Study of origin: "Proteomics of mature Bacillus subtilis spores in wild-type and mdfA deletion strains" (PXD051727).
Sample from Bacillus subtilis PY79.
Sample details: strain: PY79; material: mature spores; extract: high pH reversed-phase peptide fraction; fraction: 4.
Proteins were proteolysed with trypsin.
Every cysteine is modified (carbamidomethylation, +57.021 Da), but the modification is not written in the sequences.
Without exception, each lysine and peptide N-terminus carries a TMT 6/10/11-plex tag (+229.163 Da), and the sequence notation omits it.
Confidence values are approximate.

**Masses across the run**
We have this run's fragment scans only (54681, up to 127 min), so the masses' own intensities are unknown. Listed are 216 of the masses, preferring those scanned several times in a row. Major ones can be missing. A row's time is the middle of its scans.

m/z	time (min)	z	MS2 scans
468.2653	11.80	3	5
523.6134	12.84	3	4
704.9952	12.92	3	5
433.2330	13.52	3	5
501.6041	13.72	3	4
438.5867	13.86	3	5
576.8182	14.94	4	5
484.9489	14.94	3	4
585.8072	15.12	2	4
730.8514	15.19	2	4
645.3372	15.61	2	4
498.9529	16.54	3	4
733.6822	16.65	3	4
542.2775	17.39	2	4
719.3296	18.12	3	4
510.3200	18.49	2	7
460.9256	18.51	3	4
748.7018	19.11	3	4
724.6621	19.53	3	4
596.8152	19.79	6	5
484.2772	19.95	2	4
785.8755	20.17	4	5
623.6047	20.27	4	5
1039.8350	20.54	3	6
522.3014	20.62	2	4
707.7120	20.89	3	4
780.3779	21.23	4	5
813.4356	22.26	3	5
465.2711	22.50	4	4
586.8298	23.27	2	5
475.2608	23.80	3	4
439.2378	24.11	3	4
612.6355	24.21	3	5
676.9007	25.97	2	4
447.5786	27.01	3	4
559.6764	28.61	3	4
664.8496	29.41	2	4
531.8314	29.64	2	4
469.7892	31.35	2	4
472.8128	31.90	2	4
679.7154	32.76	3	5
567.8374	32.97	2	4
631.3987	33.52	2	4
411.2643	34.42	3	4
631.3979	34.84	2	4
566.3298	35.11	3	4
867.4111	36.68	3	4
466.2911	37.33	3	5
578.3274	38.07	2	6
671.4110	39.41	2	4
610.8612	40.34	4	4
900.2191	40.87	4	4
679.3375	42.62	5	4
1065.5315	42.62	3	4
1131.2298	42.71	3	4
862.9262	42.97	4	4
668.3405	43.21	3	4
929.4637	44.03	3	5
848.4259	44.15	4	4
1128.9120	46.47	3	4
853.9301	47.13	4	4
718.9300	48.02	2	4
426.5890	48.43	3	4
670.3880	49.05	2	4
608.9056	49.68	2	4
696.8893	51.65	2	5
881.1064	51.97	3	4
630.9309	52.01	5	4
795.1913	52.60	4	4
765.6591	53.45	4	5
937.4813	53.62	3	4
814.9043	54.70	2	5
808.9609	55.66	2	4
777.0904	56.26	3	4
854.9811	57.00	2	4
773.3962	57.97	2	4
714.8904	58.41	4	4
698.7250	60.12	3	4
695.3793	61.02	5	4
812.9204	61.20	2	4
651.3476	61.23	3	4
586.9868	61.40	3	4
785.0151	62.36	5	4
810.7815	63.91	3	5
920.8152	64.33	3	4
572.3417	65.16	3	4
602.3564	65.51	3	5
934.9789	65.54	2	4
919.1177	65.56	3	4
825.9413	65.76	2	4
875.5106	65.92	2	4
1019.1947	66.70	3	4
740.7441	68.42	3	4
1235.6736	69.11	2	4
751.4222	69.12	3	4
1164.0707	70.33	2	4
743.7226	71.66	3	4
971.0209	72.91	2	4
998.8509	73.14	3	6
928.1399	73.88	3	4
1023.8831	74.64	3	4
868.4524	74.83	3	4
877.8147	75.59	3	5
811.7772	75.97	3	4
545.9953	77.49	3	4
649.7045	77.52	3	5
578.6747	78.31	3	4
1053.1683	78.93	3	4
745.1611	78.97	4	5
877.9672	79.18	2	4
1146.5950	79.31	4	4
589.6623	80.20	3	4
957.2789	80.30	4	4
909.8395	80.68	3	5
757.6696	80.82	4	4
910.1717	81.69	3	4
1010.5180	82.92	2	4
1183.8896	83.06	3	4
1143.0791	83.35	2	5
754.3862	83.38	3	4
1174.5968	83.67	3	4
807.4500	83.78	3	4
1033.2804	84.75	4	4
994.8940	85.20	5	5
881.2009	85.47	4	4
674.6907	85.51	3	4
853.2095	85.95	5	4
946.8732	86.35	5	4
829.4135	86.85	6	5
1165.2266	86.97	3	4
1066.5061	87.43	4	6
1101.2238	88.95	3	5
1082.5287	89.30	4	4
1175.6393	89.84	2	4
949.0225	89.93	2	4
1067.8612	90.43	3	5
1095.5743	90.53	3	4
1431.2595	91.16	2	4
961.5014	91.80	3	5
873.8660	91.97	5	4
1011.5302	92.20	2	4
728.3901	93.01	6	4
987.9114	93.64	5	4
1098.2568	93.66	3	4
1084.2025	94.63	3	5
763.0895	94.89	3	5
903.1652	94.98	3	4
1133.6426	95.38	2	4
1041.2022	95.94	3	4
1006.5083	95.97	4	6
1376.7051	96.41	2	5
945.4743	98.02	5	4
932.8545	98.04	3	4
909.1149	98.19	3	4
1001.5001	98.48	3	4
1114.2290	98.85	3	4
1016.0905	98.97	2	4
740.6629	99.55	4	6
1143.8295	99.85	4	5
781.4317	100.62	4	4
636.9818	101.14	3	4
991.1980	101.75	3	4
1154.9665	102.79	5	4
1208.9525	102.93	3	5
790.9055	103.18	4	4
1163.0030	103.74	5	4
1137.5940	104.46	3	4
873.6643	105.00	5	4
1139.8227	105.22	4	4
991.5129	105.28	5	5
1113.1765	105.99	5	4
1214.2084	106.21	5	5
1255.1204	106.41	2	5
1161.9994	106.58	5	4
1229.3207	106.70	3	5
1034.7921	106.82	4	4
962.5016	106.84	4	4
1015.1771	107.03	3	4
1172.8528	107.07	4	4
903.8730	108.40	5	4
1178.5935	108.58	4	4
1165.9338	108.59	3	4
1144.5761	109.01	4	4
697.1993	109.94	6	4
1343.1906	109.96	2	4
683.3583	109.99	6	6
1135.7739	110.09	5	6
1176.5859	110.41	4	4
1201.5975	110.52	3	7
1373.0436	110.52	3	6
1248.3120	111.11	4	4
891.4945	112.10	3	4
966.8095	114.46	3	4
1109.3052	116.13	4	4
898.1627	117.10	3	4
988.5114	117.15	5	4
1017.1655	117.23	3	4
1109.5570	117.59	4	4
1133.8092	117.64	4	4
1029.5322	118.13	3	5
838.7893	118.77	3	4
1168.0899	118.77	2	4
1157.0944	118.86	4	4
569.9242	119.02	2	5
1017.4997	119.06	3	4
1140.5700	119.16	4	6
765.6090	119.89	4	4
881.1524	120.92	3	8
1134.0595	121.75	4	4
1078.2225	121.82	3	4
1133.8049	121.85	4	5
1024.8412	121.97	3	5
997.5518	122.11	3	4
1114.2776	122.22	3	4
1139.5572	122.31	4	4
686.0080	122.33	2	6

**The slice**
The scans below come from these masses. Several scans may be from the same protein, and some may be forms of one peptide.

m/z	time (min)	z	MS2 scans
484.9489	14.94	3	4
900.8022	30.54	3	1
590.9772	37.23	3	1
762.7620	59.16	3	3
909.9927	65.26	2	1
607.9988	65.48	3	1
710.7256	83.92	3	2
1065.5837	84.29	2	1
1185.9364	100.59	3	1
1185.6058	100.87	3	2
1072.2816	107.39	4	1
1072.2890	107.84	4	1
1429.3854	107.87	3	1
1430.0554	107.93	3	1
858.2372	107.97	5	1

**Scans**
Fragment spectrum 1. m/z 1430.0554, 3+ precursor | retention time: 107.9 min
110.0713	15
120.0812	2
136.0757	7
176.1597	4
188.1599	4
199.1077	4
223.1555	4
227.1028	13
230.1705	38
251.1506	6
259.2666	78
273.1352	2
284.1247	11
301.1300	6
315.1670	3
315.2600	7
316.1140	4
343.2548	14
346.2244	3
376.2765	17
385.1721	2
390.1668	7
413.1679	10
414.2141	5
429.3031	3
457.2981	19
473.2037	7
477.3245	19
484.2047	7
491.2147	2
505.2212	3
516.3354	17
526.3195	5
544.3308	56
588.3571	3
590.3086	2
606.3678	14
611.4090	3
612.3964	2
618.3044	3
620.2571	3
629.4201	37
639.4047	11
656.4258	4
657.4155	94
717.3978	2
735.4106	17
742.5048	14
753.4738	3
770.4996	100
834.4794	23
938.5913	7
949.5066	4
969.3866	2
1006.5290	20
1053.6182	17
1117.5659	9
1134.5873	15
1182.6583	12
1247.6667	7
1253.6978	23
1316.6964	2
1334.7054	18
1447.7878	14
Candidate peptides:
1. LNSLLPADEAPEYTEGYEGFYHLLSIQGDVEETK as its M+2 isotope (prob. 99%)
From: Peptidase T (pepT, P55179)
Fragment annotation: 110.0713 is imm H, 120.0812 is imm F, 136.0757 is imm Y, 199.1077 is internal PE-CO, 223.1555 is internal HL-CO, 227.1028 is internal PE, 230.1705 is whole tag, 251.1506 is internal HL, 273.1352 is internal YH-CO, 284.1247 is internal PAD, 301.1300 is internal YH, 315.1670 is internal NSL, 315.2600 is a1, 316.1140 is internal ADE, 343.2548 is b1, 376.2765 is y1, 390.1668 is internal PEY, 413.1679 is internal PADE, 414.2141 is internal YHL, 429.3031 is a2, 457.2981 is b2, 477.3245 is y2, 484.2047 is internal PADEA, 491.2147 is internal PEYT, 505.2212 is internal GFYH, 516.3354 is a3, 526.3195 is b3-H2O, 544.3308 is b3, 588.3571 is y3-H2O, 606.3678 is y3, 620.2571 is internal PEYTE, 629.4201 is a4, 639.4047 is b4-H2O, 657.4155 is b4, 717.3978 is y4-H2O, 735.4106 is y4, 742.5048 is a5, 753.4738 is b5-NH3, 770.4996 is b5, 834.4794 is y5, 938.5913 is b7, 949.5066 is y6, 1006.5290 is y7, 1053.6182 is b8, 1117.5659 is y8-NH3, 1134.5873 is y8, 1182.6583 is b9, 1247.6667 is y9, 1253.6978 is b10, 1316.6964 is y10-H2O, 1334.7054 is y10, 1447.7878 is y11

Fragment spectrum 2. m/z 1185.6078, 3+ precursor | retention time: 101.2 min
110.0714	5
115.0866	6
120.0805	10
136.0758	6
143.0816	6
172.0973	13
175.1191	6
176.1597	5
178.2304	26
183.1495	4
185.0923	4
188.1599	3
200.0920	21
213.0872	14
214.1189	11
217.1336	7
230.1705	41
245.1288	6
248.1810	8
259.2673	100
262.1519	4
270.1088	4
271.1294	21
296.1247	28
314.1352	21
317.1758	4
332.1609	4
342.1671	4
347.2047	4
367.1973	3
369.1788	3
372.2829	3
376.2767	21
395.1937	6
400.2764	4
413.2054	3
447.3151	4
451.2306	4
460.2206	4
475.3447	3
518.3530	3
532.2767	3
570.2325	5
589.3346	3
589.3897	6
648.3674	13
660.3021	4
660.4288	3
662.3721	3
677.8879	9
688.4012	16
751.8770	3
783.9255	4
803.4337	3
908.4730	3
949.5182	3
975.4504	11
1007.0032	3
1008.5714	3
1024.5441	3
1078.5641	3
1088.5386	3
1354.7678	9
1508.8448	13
Candidate peptides:
1. RFN(+0.98)ASFAYTVDGGPLGELEYESFNAAAAK (prob. 85%)
From: Peptidase T (pepT, P55179)
Fragment annotation: 120.0805 is imm F, 136.0758 is imm Y, 230.1705 is whole tag, 376.2767 is y1, 447.3151 is y2, 518.3530 is y3, 589.3897 is y4, 648.3674 is b3, 660.4288 is y5, 751.8770 is b11 2+, 1007.0032 is b17 2+, 1008.5714 is y8, 1024.5441 is b7

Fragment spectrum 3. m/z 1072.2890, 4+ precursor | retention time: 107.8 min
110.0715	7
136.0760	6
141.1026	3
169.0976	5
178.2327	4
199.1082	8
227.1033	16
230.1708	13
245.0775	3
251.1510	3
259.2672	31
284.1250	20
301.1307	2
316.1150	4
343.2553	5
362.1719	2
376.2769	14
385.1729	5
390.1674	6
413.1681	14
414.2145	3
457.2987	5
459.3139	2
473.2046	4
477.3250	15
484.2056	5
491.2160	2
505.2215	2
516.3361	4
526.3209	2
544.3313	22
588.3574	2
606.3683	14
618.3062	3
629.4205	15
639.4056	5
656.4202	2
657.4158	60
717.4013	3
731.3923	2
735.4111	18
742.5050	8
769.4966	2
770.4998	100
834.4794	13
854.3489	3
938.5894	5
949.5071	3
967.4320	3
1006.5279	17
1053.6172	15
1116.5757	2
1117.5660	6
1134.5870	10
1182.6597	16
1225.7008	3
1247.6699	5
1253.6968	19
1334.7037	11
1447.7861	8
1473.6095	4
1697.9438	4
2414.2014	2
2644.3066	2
Candidate peptides:
1. LNSLLPADEAPEYTEGYEGFYHLLSIQGDVEETK (prob. 99%)
From: Peptidase T (pepT, P55179)
Fragment annotation: 110.0715 is imm H, 136.0760 is imm Y, 141.1026 is internal PA-CO, 169.0976 is internal PA, 199.1082 is internal PE-CO, 227.1033 is internal PE, 230.1708 is whole tag, 245.0775 is internal DE, 251.1510 is internal HL, 284.1250 is internal PAD, 301.1307 is internal YH, 316.1150 is internal ADE, 343.2553 is b1, 376.2769 is y1, 390.1674 is internal PEY, 413.1681 is internal PADE, 414.2145 is internal YHL, 457.2987 is b2, 459.3139 is y2-H2O, 477.3250 is y2, 484.2056 is internal PADEA, 491.2160 is internal PEYT, 505.2215 is internal GFYH, 516.3361 is a3, 526.3209 is b3-H2O, 544.3313 is b3, 588.3574 is y3-H2O, 606.3683 is y3, 629.4205 is a4, 639.4056 is b4-H2O, 657.4158 is b4, 717.4013 is y4-H2O, 735.4111 is y4, 742.5050 is a5, 770.4998 is b5, 834.4794 is y5, 938.5894 is b7, 949.5071 is y6, 1006.5279 is y7, 1053.6172 is b8, 1116.5757 is y8-H2O, 1117.5660 is y8-NH3, 1134.5870 is y8, 1182.6597 is b9, 1225.7008 is a10, 1247.6699 is y9, 1253.6968 is b10, 1334.7037 is y10, 1447.7861 is y11, 1697.9438 is y13, 2414.2014 is y19, 2644.3066 is y21

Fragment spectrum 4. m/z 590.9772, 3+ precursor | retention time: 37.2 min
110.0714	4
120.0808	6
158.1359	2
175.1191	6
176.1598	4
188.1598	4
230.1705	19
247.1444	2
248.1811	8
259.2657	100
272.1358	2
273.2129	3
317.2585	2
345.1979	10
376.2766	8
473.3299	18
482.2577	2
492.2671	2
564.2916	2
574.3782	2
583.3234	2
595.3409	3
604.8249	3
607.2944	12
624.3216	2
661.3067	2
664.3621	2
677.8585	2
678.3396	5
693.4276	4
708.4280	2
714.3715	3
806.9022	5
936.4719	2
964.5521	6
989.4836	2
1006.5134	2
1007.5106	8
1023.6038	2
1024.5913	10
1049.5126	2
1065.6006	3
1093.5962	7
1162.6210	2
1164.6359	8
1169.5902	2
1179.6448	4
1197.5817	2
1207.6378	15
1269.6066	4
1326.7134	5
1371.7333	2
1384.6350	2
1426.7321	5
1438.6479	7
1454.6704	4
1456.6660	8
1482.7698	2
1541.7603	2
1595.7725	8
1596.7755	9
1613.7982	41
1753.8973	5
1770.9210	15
Candidate peptides:
1. DFDKENFQNR (prob. 99%)
From: Peptidase T (pepT, P55179)
Fragment annotation: 120.0808 is imm F, 175.1191 is y1, 230.1705 is whole tag, 272.1358 is y2-NH3, 345.1979 is b1, 492.2671 is b2, 564.2916 is y4, 607.2944 is b3, 661.3067 is y5-NH3, 677.8585 is b7 2+, 678.3396 is y5, 964.5521 is b4, 1065.6006 is a5, 1093.5962 is b5, 1164.6359 is y7, 1179.6448 is a6, 1207.6378 is b6, 1426.7321 is y9, 1482.7698 is b8, 1770.9210 is p

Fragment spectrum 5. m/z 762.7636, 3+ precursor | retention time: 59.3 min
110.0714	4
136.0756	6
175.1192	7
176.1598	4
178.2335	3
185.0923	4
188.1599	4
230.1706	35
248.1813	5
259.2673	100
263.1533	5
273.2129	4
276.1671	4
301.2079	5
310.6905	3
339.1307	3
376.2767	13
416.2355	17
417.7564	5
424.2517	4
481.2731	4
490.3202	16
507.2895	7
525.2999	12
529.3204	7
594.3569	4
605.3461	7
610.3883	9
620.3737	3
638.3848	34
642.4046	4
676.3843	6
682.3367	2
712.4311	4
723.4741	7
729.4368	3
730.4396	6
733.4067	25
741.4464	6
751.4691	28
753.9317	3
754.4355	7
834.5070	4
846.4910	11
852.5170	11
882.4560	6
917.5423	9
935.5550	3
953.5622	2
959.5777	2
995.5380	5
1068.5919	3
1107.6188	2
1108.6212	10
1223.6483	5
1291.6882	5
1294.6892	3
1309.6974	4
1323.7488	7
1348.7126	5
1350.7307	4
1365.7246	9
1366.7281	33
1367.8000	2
Candidate peptides:
1. GHTLITTDGTTLLGADNK (prob. 99%)
From: Peptidase T (pepT, P55179)
Fragment annotation: 110.0714 is imm H, 230.1706 is whole tag, 263.1533 is b3 2+, 310.6905 is b4-H2O 2+, 376.2767 is y1, 417.7564 is b6-H2O 2+, 424.2517 is b2, 490.3202 is y2, 507.2895 is b3-H2O, 525.2999 is b3, 605.3461 is y3, 610.3883 is a4, 620.3737 is b4-H2O, 638.3848 is b4, 676.3843 is y4, 723.4741 is a5, 733.4067 is y5, 751.4691 is b5, 834.5070 is b6-H2O, 846.4910 is y6, 852.5170 is b6, 935.5550 is b7-H2O, 953.5622 is b7, 959.5777 is y7, 1068.5919 is b8, 1309.6974 is b11-H2O
Another precursor seems to contribute: ADLISIGGGTYAR, 2+, precursor 761.93. Ions: 175.1192 is y1, 416.2355 is b2, 529.3204 is b3, 642.4046 is b4, 729.4368 is b5, 1107.6188 is y11

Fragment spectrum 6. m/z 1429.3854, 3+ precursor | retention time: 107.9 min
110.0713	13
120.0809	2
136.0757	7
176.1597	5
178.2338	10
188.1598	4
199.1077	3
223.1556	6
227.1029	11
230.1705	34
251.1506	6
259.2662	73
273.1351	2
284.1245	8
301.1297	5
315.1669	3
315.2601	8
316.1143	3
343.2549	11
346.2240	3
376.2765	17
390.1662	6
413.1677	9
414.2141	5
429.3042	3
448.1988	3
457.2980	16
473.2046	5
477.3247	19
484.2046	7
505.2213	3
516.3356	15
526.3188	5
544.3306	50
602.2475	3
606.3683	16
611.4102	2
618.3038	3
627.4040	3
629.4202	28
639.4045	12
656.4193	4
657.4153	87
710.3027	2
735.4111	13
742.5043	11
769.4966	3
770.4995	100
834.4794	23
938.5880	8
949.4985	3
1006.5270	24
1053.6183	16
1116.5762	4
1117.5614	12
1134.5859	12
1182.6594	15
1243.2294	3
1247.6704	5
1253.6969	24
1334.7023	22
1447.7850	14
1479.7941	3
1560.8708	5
Same neutral mass as scan 3, in a different charge state and at about the same time. The peaks in common include that scan's y4, y5, y6, y7, y8, y9, y10 and y11.
Candidate peptides:
1. LNSLLPADEAPEYTEGYEGFYHLLSIQGDVEETK (prob. 99%)
From: Peptidase T (pepT, P55179)
Fragment annotation: 110.0713 is imm H, 120.0809 is imm F, 136.0757 is imm Y, 199.1077 is internal PE-CO, 223.1556 is internal HL-CO, 227.1029 is internal PE, 230.1705 is whole tag, 251.1506 is internal HL, 273.1351 is internal YH-CO, 284.1245 is internal PAD, 301.1297 is internal YH, 315.1669 is internal NSL, 315.2601 is a1, 316.1143 is internal ADE, 343.2549 is b1, 376.2765 is y1, 390.1662 is internal PEY, 413.1677 is internal PADE, 414.2141 is internal YHL, 429.3042 is a2, 448.1988 is internal FYH, 457.2980 is b2, 477.3247 is y2, 484.2046 is internal PADEA, 505.2213 is internal GFYH, 516.3356 is a3, 526.3188 is b3-H2O, 544.3306 is b3, 606.3683 is y3, 629.4202 is a4, 639.4045 is b4-H2O, 657.4153 is b4, 735.4111 is y4, 742.5043 is a5, 770.4995 is b5, 834.4794 is y5, 938.5880 is b7, 949.4985 is y6, 1006.5270 is y7, 1053.6183 is b8, 1116.5762 is y8-H2O, 1117.5614 is y8-NH3, 1134.5859 is y8, 1182.6594 is b9, 1247.6704 is y9, 1253.6969 is b10, 1334.7023 is y10, 1447.7850 is y11, 1479.7941 is b12, 1560.8708 is y12

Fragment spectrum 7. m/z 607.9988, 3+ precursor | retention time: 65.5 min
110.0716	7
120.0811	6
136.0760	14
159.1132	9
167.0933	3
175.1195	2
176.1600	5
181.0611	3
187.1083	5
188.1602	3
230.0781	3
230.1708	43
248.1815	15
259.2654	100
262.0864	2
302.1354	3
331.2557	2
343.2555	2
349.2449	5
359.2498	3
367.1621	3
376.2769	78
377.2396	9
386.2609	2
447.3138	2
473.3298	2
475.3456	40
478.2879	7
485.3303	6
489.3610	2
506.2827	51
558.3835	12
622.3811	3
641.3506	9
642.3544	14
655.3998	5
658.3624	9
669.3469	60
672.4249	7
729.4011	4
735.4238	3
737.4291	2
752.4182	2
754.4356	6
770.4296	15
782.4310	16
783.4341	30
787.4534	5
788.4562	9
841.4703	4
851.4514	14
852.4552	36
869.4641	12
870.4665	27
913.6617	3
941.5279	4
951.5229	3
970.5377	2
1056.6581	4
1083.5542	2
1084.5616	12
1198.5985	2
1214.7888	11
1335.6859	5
Candidate peptides:
1. FEYISVDNM(+15.99)VK as its M+3 isotope (prob. 99%)
From: Peptidase T (pepT, P55179)
Fragment annotation: 120.0811 is imm F, 136.0760 is imm Y, 159.1132 is internal SV-CO, 187.1083 is internal SV, 230.0781 is internal DN, 230.1708 is whole tag, 262.0864 is internal NM(+15.99), 302.1354 is internal SVD, 349.2449 is a1, 359.2498 is y1-NH3, 376.2769 is y1, 377.2396 is b1, 475.3456 is y2, 478.2879 is a2, 506.2827 is b2, 558.3835 is y3-CH4SO, 622.3811 is y3, 641.3506 is a3, 642.3544 is a3 iso1, 669.3469 is b3, 672.4249 is y4-CH4SO, 754.4356 is a4, 782.4310 is b4, 783.4341 is b4 iso1, 787.4534 is y5-CH4SO, 788.4562 is y5-CH4SO iso1, 841.4703 is a5, 851.4514 is y5, 852.4552 is y5 iso1, 869.4641 is b5, 870.4665 is b5 iso1, 1083.5542 is b7, 1084.5616 is b7 iso1

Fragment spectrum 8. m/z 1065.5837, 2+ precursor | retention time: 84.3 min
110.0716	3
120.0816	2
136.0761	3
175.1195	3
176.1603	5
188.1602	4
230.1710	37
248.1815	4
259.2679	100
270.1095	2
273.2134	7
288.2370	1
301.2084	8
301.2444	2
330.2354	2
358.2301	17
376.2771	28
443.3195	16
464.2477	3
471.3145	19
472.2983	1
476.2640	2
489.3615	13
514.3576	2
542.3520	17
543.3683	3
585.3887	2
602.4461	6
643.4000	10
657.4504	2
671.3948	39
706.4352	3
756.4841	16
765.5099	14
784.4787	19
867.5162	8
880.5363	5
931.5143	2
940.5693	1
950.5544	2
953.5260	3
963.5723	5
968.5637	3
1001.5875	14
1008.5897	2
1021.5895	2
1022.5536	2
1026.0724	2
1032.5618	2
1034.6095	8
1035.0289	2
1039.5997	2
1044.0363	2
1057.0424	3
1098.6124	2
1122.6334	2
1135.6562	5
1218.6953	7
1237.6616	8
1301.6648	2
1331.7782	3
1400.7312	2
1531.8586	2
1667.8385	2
Candidate peptides:
1. AGIAEIM(+15.99)TAM(+15.99)DYLIK (prob. 99%)
From: Peptidase T (pepT, P55179)
Fragment annotation: 136.0761 is imm Y, 230.1710 is whole tag, 273.2134 is a1, 301.2084 is b1, 330.2354 is a2, 358.2301 is b2, 376.2771 is y1, 443.3195 is a3, 471.3145 is b3, 489.3615 is y2, 514.3576 is a4, 542.3520 is b4, 602.4461 is y3, 643.4000 is a5, 671.3948 is b5, 756.4841 is a6, 765.5099 is y4, 784.4787 is b6, 867.5162 is b7-CH4SO, 880.5363 is y5, 931.5143 is b7, 963.5723 is y6-CH4SO, 968.5637 is b8-CH4SO, 1032.5618 is b8, 1034.6095 is y7-CH4SO, 1039.5997 is b9-CH4SO, 1098.6124 is y7, 1135.6562 is y8-CH4SO, 1301.6648 is b11-CH4SO

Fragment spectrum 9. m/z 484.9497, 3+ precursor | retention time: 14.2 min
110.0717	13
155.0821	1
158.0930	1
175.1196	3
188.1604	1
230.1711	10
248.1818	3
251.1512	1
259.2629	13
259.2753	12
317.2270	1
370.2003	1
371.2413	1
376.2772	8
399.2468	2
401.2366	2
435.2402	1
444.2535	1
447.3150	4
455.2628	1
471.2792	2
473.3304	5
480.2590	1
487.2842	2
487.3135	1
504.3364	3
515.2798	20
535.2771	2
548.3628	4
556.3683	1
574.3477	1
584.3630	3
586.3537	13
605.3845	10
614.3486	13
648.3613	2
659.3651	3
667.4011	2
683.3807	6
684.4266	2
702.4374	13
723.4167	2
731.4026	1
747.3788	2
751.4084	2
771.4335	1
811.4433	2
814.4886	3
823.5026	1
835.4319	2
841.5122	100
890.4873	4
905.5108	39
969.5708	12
Candidate peptides:
1. GNNVHPGTAK (prob. 99%)
From: Peptidase T (pepT, P55179)
Fragment annotation: 110.0717 is imm H, 230.1711 is whole tag, 376.2772 is y1, 401.2366 is b2, 447.3150 is y2, 487.2842 is a3, 515.2798 is b3, 548.3628 is y3, 586.3537 is a4, 605.3845 is y4, 614.3486 is b4, 684.4266 is y5-H2O, 702.4374 is y5, 723.4167 is a5, 751.4084 is b5

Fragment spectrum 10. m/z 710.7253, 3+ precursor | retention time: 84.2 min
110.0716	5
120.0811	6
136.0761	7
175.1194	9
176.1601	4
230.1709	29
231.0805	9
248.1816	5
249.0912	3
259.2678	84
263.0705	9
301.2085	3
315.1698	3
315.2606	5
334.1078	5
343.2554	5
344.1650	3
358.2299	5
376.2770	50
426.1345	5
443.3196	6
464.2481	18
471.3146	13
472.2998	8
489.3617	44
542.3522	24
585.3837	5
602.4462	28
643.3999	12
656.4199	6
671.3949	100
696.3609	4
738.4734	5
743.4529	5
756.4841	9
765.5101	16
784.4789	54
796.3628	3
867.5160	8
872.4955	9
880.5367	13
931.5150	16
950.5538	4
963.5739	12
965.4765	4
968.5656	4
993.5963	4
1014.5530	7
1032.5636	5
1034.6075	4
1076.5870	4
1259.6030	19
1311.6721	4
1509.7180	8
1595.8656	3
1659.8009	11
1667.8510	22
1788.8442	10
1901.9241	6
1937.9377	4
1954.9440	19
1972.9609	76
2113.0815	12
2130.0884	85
Same neutral mass as scan 8, in a different charge state and at about the same time. Shared peaks include that scan's b6, b7, b8, y1, y2, y3, y4 and y5.
Candidate peptides:
1. AGIAEIM(+15.99)TAM(+15.99)DYLIK (prob. 99%)
From: Peptidase T (pepT, P55179)
Fragment annotation: 136.0761 is imm Y, 230.1709 is whole tag, 301.2085 is b1, 334.1078 is internal AM(+15.99)D, 358.2299 is b2, 376.2770 is y1, 426.1345 is internal M(+15.99)DY, 443.3196 is a3, 471.3146 is b3, 489.3617 is y2, 542.3522 is b4, 602.4462 is y3, 643.3999 is a5, 671.3949 is b5, 756.4841 is a6, 765.5101 is y4, 784.4789 is b6, 867.5160 is b7-CH4SO, 880.5367 is y5, 931.5150 is b7, 963.5739 is y6-CH4SO, 968.5656 is b8-CH4SO, 1014.5530 is b8-H2O, 1032.5636 is b8, 1034.6075 is y7-CH4SO, 1595.8656 is y12-CH4SO

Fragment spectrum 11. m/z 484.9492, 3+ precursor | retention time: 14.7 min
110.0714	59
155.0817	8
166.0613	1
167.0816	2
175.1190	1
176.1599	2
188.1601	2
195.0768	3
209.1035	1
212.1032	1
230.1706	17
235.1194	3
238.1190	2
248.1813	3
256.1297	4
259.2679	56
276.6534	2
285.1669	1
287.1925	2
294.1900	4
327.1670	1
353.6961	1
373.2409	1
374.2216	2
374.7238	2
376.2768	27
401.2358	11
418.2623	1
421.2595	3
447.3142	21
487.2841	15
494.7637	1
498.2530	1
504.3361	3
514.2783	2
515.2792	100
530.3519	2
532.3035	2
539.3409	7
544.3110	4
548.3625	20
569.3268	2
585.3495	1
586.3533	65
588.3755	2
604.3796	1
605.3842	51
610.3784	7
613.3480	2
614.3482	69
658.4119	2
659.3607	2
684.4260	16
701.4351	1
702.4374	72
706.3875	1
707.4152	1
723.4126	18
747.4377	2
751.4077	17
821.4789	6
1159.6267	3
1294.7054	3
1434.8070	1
The same precursor as scan 9. Shared peaks include scan 9's b3, b4, b5, y1, y2, y3, y4 and y5.
Candidate peptides:
1. GNNVHPGTAK (prob. 99%)
From: Peptidase T (pepT, P55179)
Fragment annotation: 110.0714 is imm H, 155.0817 is internal PG, 230.1706 is whole tag, 235.1194 is internal HP, 238.1190 is internal PGT-H2O, 256.1297 is internal PGT, 287.1925 is b1, 294.1900 is y4-H2O 2+, 327.1670 is internal PGTA, 373.2409 is a2, 376.2768 is y1, 401.2358 is b2, 447.3142 is y2, 487.2841 is a3, 494.7637 is b8-H2O 2+, 498.2530 is b3-NH3, 515.2792 is b3, 530.3519 is y3-H2O, 548.3625 is y3, 586.3533 is a4, 605.3842 is y4, 614.3482 is b4, 684.4260 is y5-H2O, 702.4374 is y5, 723.4126 is a5, 751.4077 is b5, 821.4789 is y6-H2O

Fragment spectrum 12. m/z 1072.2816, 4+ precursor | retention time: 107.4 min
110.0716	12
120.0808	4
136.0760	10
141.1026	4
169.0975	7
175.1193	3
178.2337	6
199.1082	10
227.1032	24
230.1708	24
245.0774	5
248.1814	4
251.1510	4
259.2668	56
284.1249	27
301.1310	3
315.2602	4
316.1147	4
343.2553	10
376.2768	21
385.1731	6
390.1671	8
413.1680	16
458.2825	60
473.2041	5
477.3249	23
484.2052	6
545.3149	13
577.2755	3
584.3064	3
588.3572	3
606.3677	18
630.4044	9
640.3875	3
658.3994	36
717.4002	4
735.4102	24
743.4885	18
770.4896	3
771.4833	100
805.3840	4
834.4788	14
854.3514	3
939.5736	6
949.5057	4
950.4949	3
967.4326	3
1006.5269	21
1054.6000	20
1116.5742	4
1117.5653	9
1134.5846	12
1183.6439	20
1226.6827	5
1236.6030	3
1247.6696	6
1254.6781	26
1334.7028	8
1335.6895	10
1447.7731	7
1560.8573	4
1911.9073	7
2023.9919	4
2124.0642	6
The same precursor as scan 3 and at about the same time. Shared peaks include that scan's y3, y4, y5, y6, y7, y8, y9 and y10.
Candidate peptides:
1. LNSLLPADEAPEYTEGYEGFYHLLSIQGDVEETK (prob. 90%)
From: Peptidase T (pepT, P55179)
Fragment annotation: 110.0716 is imm H, 120.0808 is imm F, 136.0760 is imm Y, 230.1708 is whole tag, 284.1249 is internal PAD, 315.2602 is a1, 316.1147 is internal ADE, 343.2553 is b1, 376.2768 is y1, 390.1671 is internal PEY, 413.1680 is internal PADE, 477.3249 is y2, 484.2052 is internal PADEA, 588.3572 is y3-H2O, 606.3677 is y3, 640.3875 is b4-NH3, 717.4002 is y4-H2O, 735.4102 is y4, 834.4788 is y5, 949.5057 is y6, 1006.5269 is y7, 1116.5742 is y8-H2O, 1117.5653 is y8-NH3, 1134.5846 is y8, 1247.6696 is y9, 1334.7028 is y10, 1560.8573 is y12

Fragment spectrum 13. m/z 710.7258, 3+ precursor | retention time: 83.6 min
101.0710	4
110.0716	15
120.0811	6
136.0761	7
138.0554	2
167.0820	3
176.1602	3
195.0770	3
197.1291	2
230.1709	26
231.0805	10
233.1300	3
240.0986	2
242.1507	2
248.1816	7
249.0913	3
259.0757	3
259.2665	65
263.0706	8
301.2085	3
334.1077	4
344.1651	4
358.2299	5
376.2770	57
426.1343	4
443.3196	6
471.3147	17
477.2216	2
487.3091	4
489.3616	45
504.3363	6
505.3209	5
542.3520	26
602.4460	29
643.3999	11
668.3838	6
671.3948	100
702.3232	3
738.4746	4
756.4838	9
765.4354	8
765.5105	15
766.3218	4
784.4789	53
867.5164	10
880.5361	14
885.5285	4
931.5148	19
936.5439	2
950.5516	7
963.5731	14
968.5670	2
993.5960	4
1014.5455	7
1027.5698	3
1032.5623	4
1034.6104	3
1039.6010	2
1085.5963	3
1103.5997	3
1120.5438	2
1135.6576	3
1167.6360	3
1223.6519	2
Same precursor as scan 10. The peaks in common include that scan's b6, b7, b8, y1, y2, y3, y4 and y5.
Candidate peptides:
1. AGIAEIM(+15.99)TAM(+15.99)DYLIK (prob. 99%)
From: Peptidase T (pepT, P55179)
Fragment annotation: 136.0761 is imm Y, 230.1709 is whole tag, 231.0805 is internal M(+15.99)T-H2O, 242.1507 is internal GIA, 249.0913 is internal M(+15.99)T, 263.0706 is internal M(+15.99)D, 301.2085 is b1, 334.1077 is internal AM(+15.99)D, 358.2299 is b2, 376.2770 is y1, 426.1343 is internal M(+15.99)DY, 443.3196 is a3, 471.3147 is b3, 489.3616 is y2, 542.3520 is b4, 602.4460 is y3, 643.3999 is a5, 671.3948 is b5, 756.4838 is a6, 765.5105 is y4, 784.4789 is b6, 867.5164 is b7-CH4SO, 880.5361 is y5, 931.5148 is b7, 963.5731 is y6-CH4SO, 968.5670 is b8-CH4SO, 1014.5455 is b8-H2O, 1027.5698 is y6, 1032.5623 is b8, 1034.6104 is y7-CH4SO, 1039.6010 is b9-CH4SO, 1085.5963 is b9-H2O, 1103.5997 is b9, 1135.6576 is y8-CH4SO

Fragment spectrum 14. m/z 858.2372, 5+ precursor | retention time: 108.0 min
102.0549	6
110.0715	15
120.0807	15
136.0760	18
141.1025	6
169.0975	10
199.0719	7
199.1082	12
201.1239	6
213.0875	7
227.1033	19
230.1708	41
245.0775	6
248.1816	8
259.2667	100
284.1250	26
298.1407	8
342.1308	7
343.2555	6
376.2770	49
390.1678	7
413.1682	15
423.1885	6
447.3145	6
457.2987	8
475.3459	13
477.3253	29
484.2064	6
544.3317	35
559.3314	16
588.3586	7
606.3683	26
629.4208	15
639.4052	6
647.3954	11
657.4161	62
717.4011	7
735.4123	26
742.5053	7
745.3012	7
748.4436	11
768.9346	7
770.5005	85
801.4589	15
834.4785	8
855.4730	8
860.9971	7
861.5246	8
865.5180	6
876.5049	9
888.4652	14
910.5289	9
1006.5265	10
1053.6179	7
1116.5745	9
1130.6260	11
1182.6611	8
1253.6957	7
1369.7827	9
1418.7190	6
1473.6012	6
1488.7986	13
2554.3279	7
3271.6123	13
Candidate peptides:
1. LNSLLPADEAPEYTEGYEGFYHLLSIQGDVEETK as its M+1 isotope (prob. 90%)
From: Peptidase T (pepT, P55179)
Fragment annotation: 102.0549 is imm E, 110.0715 is imm H, 120.0807 is imm F, 136.0760 is imm Y, 141.1025 is internal PA-CO, 169.0975 is internal PA, 199.1082 is internal PE-CO, 201.1239 is internal SL, 227.1033 is internal PE, 230.1708 is whole tag, 245.0775 is internal DE, 284.1250 is internal PAD, 298.1407 is internal EAP, 343.2555 is b1, 376.2770 is y1, 390.1678 is internal PEY, 413.1682 is internal PADE, 457.2987 is b2, 477.3253 is y2, 484.2064 is internal PADEA, 544.3317 is b3, 588.3586 is y3-H2O, 606.3683 is y3, 629.4208 is a4, 639.4052 is b4-H2O, 657.4161 is b4, 717.4011 is y4-H2O, 735.4123 is y4, 742.5053 is a5, 770.5005 is b5, 834.4785 is y5, 1006.5265 is y7, 1053.6179 is b8, 1116.5745 is y8-H2O, 1182.6611 is b9, 1253.6957 is b10

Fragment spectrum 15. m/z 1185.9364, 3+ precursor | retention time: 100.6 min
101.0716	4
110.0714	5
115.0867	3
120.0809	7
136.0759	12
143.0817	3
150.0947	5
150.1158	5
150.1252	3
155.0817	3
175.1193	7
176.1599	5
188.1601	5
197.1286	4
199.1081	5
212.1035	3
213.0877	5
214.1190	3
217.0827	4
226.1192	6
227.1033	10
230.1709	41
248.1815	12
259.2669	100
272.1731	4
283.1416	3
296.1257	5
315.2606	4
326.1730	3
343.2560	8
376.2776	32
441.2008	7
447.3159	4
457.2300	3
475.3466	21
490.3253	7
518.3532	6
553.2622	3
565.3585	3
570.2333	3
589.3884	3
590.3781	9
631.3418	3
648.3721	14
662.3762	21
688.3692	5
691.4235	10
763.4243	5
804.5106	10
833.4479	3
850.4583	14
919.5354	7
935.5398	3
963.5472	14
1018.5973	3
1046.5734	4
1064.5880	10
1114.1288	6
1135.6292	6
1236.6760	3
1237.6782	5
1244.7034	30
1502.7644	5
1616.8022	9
Candidate peptides:
1. RFN(+0.98)ASFAYTVDGGPLGELEYESFNAAAAK as its M+1 isotope (prob. 80%)
From: Peptidase T (pepT, P55179), if the peptide is right
Fragment annotation: 120.0809 is imm F, 136.0759 is imm Y, 230.1709 is whole tag, 376.2776 is y1, 447.3159 is y2, 518.3532 is y3, 589.3884 is y4, 631.3418 is b3-NH3, 648.3721 is b3, 1502.7644 is b11, 1616.8022 is b13

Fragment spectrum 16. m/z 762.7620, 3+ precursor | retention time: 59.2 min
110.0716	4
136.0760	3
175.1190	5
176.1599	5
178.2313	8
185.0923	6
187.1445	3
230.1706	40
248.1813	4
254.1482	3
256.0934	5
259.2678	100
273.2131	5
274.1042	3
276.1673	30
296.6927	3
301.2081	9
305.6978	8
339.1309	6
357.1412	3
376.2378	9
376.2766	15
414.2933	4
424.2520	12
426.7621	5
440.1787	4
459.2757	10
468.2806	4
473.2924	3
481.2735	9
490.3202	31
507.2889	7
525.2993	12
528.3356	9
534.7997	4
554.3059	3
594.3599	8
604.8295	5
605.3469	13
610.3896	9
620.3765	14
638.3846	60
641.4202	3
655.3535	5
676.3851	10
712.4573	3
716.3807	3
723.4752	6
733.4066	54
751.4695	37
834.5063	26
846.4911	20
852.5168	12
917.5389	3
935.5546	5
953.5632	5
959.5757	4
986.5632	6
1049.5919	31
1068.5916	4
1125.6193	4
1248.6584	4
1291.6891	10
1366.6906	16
The same precursor as scan 5 and at about the same time. The peaks in common include that scan's b8, y1, y2, y3, y4, y5, y6 and y7.
Candidate peptides:
1. GHTLITTDGTTLLGADNK (prob. 99%)
From: Peptidase T (pepT, P55179)
Fragment annotation: 110.0716 is imm H, 230.1706 is whole tag, 254.1482 is b3-H2O 2+, 256.0934 is internal TDG-H2O, 274.1042 is internal TDG, 376.2378 is b5 2+, 376.2766 is y1, 424.2520 is b2, 426.7621 is b6 2+, 468.2806 is b7-H2O 2+, 473.2924 is y2-NH3, 490.3202 is y2, 507.2889 is b3-H2O, 525.2993 is b3, 534.7997 is b8 2+, 554.3059 is b9-H2O 2+, 604.8295 is b10-H2O 2+, 605.3469 is y3, 610.3896 is a4, 620.3765 is b4-H2O, 638.3846 is b4, 655.3535 is b11-H2O 2+, 676.3851 is y4, 716.3807 is y5-NH3, 723.4752 is a5, 733.4066 is y5, 751.4695 is b5, 834.5063 is b6-H2O, 846.4911 is y6, 852.5168 is b6, 935.5546 is b7-H2O, 953.5632 is b7, 959.5757 is y7, 1068.5916 is b8, 1125.6193 is b9

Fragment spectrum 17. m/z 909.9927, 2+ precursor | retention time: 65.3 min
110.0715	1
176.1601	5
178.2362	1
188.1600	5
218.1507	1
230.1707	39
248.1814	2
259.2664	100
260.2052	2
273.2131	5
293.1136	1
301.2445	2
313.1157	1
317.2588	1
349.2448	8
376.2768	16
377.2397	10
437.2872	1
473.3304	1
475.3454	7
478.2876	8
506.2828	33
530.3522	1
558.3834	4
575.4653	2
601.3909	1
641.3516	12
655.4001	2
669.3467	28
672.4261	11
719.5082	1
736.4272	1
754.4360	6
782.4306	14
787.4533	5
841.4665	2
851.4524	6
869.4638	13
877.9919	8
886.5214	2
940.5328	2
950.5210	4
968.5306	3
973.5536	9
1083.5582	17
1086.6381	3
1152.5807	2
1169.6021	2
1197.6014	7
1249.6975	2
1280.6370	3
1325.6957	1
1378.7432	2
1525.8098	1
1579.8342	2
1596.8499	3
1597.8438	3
Candidate peptides:
1. FEYISVDNM(+15.99)VK (prob. 99%)
From: Peptidase T (pepT, P55179)
Fragment annotation: 230.1707 is whole tag, 293.1136 is internal EY, 349.2448 is a1, 376.2768 is y1, 377.2397 is b1, 475.3454 is y2, 478.2876 is a2, 506.2828 is b2, 558.3834 is y3-CH4SO, 641.3516 is a3, 669.3467 is b3, 672.4261 is y4-CH4SO, 736.4272 is y4, 754.4360 is a4, 782.4306 is b4, 787.4533 is y5-CH4SO, 841.4665 is a5, 851.4524 is y5, 869.4638 is b5, 877.9919 is p-CH4SO 2+, 886.5214 is y6-CH4SO, 940.5328 is a6, 950.5210 is y6, 968.5306 is b6, 973.5536 is y7-CH4SO, 1083.5582 is b7, 1086.6381 is y8-CH4SO, 1169.6021 is a8, 1197.6014 is b8, 1249.6975 is y9-CH4SO, 1280.6370 is b9-CH4SO, 1378.7432 is y10-CH4SO

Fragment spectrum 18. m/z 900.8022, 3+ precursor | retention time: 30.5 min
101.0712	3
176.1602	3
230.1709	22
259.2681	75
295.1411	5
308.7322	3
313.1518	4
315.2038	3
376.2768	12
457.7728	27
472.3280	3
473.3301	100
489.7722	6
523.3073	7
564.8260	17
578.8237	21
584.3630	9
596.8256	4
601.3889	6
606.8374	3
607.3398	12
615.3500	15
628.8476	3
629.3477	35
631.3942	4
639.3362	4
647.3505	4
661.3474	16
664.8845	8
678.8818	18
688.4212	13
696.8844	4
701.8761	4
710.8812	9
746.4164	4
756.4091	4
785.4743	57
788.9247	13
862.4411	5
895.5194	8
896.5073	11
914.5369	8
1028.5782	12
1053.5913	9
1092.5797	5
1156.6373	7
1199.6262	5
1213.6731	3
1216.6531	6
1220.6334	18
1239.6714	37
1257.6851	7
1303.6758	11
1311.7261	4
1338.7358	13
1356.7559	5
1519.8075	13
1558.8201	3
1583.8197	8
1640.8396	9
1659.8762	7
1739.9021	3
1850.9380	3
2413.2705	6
Candidate peptides: no reliable match

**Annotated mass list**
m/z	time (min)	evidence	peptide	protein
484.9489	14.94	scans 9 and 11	GNNVHPGTAK	pepT
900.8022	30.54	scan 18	unlabelled	-
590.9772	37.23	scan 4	DFDKENFQNR	pepT
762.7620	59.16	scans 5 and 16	GHTLITTDGTTLLGADNK	pepT
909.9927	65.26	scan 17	FEYISVDNM(+15.99)VK	pepT
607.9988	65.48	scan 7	FEYISVDNM(+15.99)VK as its M+3 isotope	pepT
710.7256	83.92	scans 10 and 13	AGIAEIM(+15.99)TAM(+15.99)DYLIK	pepT
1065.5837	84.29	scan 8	AGIAEIM(+15.99)TAM(+15.99)DYLIK	pepT
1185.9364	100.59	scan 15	RFN(+0.98)ASFAYTVDGGPLGELEYESFNAAAAK as its M+1 isotope (uncertain)	pepT, if the peptide is right
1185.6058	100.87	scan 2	RFN(+0.98)ASFAYTVDGGPLGELEYESFNAAAAK	pepT
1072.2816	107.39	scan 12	LNSLLPADEAPEYTEGYEGFYHLLSIQGDVEETK	pepT
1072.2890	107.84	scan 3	LNSLLPADEAPEYTEGYEGFYHLLSIQGDVEETK	pepT
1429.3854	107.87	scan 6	LNSLLPADEAPEYTEGYEGFYHLLSIQGDVEETK	pepT
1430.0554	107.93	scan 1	LNSLLPADEAPEYTEGYEGFYHLLSIQGDVEETK as its M+2 isotope	pepT
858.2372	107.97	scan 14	LNSLLPADEAPEYTEGYEGFYHLLSIQGDVEETK as its M+1 isotope	pepT

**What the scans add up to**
- Scans 1, 2, 3, 4, 5, 6, 7, 8, 9, 10, 11, 12, 13, 14, 16 and 17: 7 peptides of Peptidase T (pepT, P55179). These scans cover residues 127-159, 189-217, 222-231, 244-277, 284-293 and 384-394 of its 410 residues. Scan 15 may belong here too.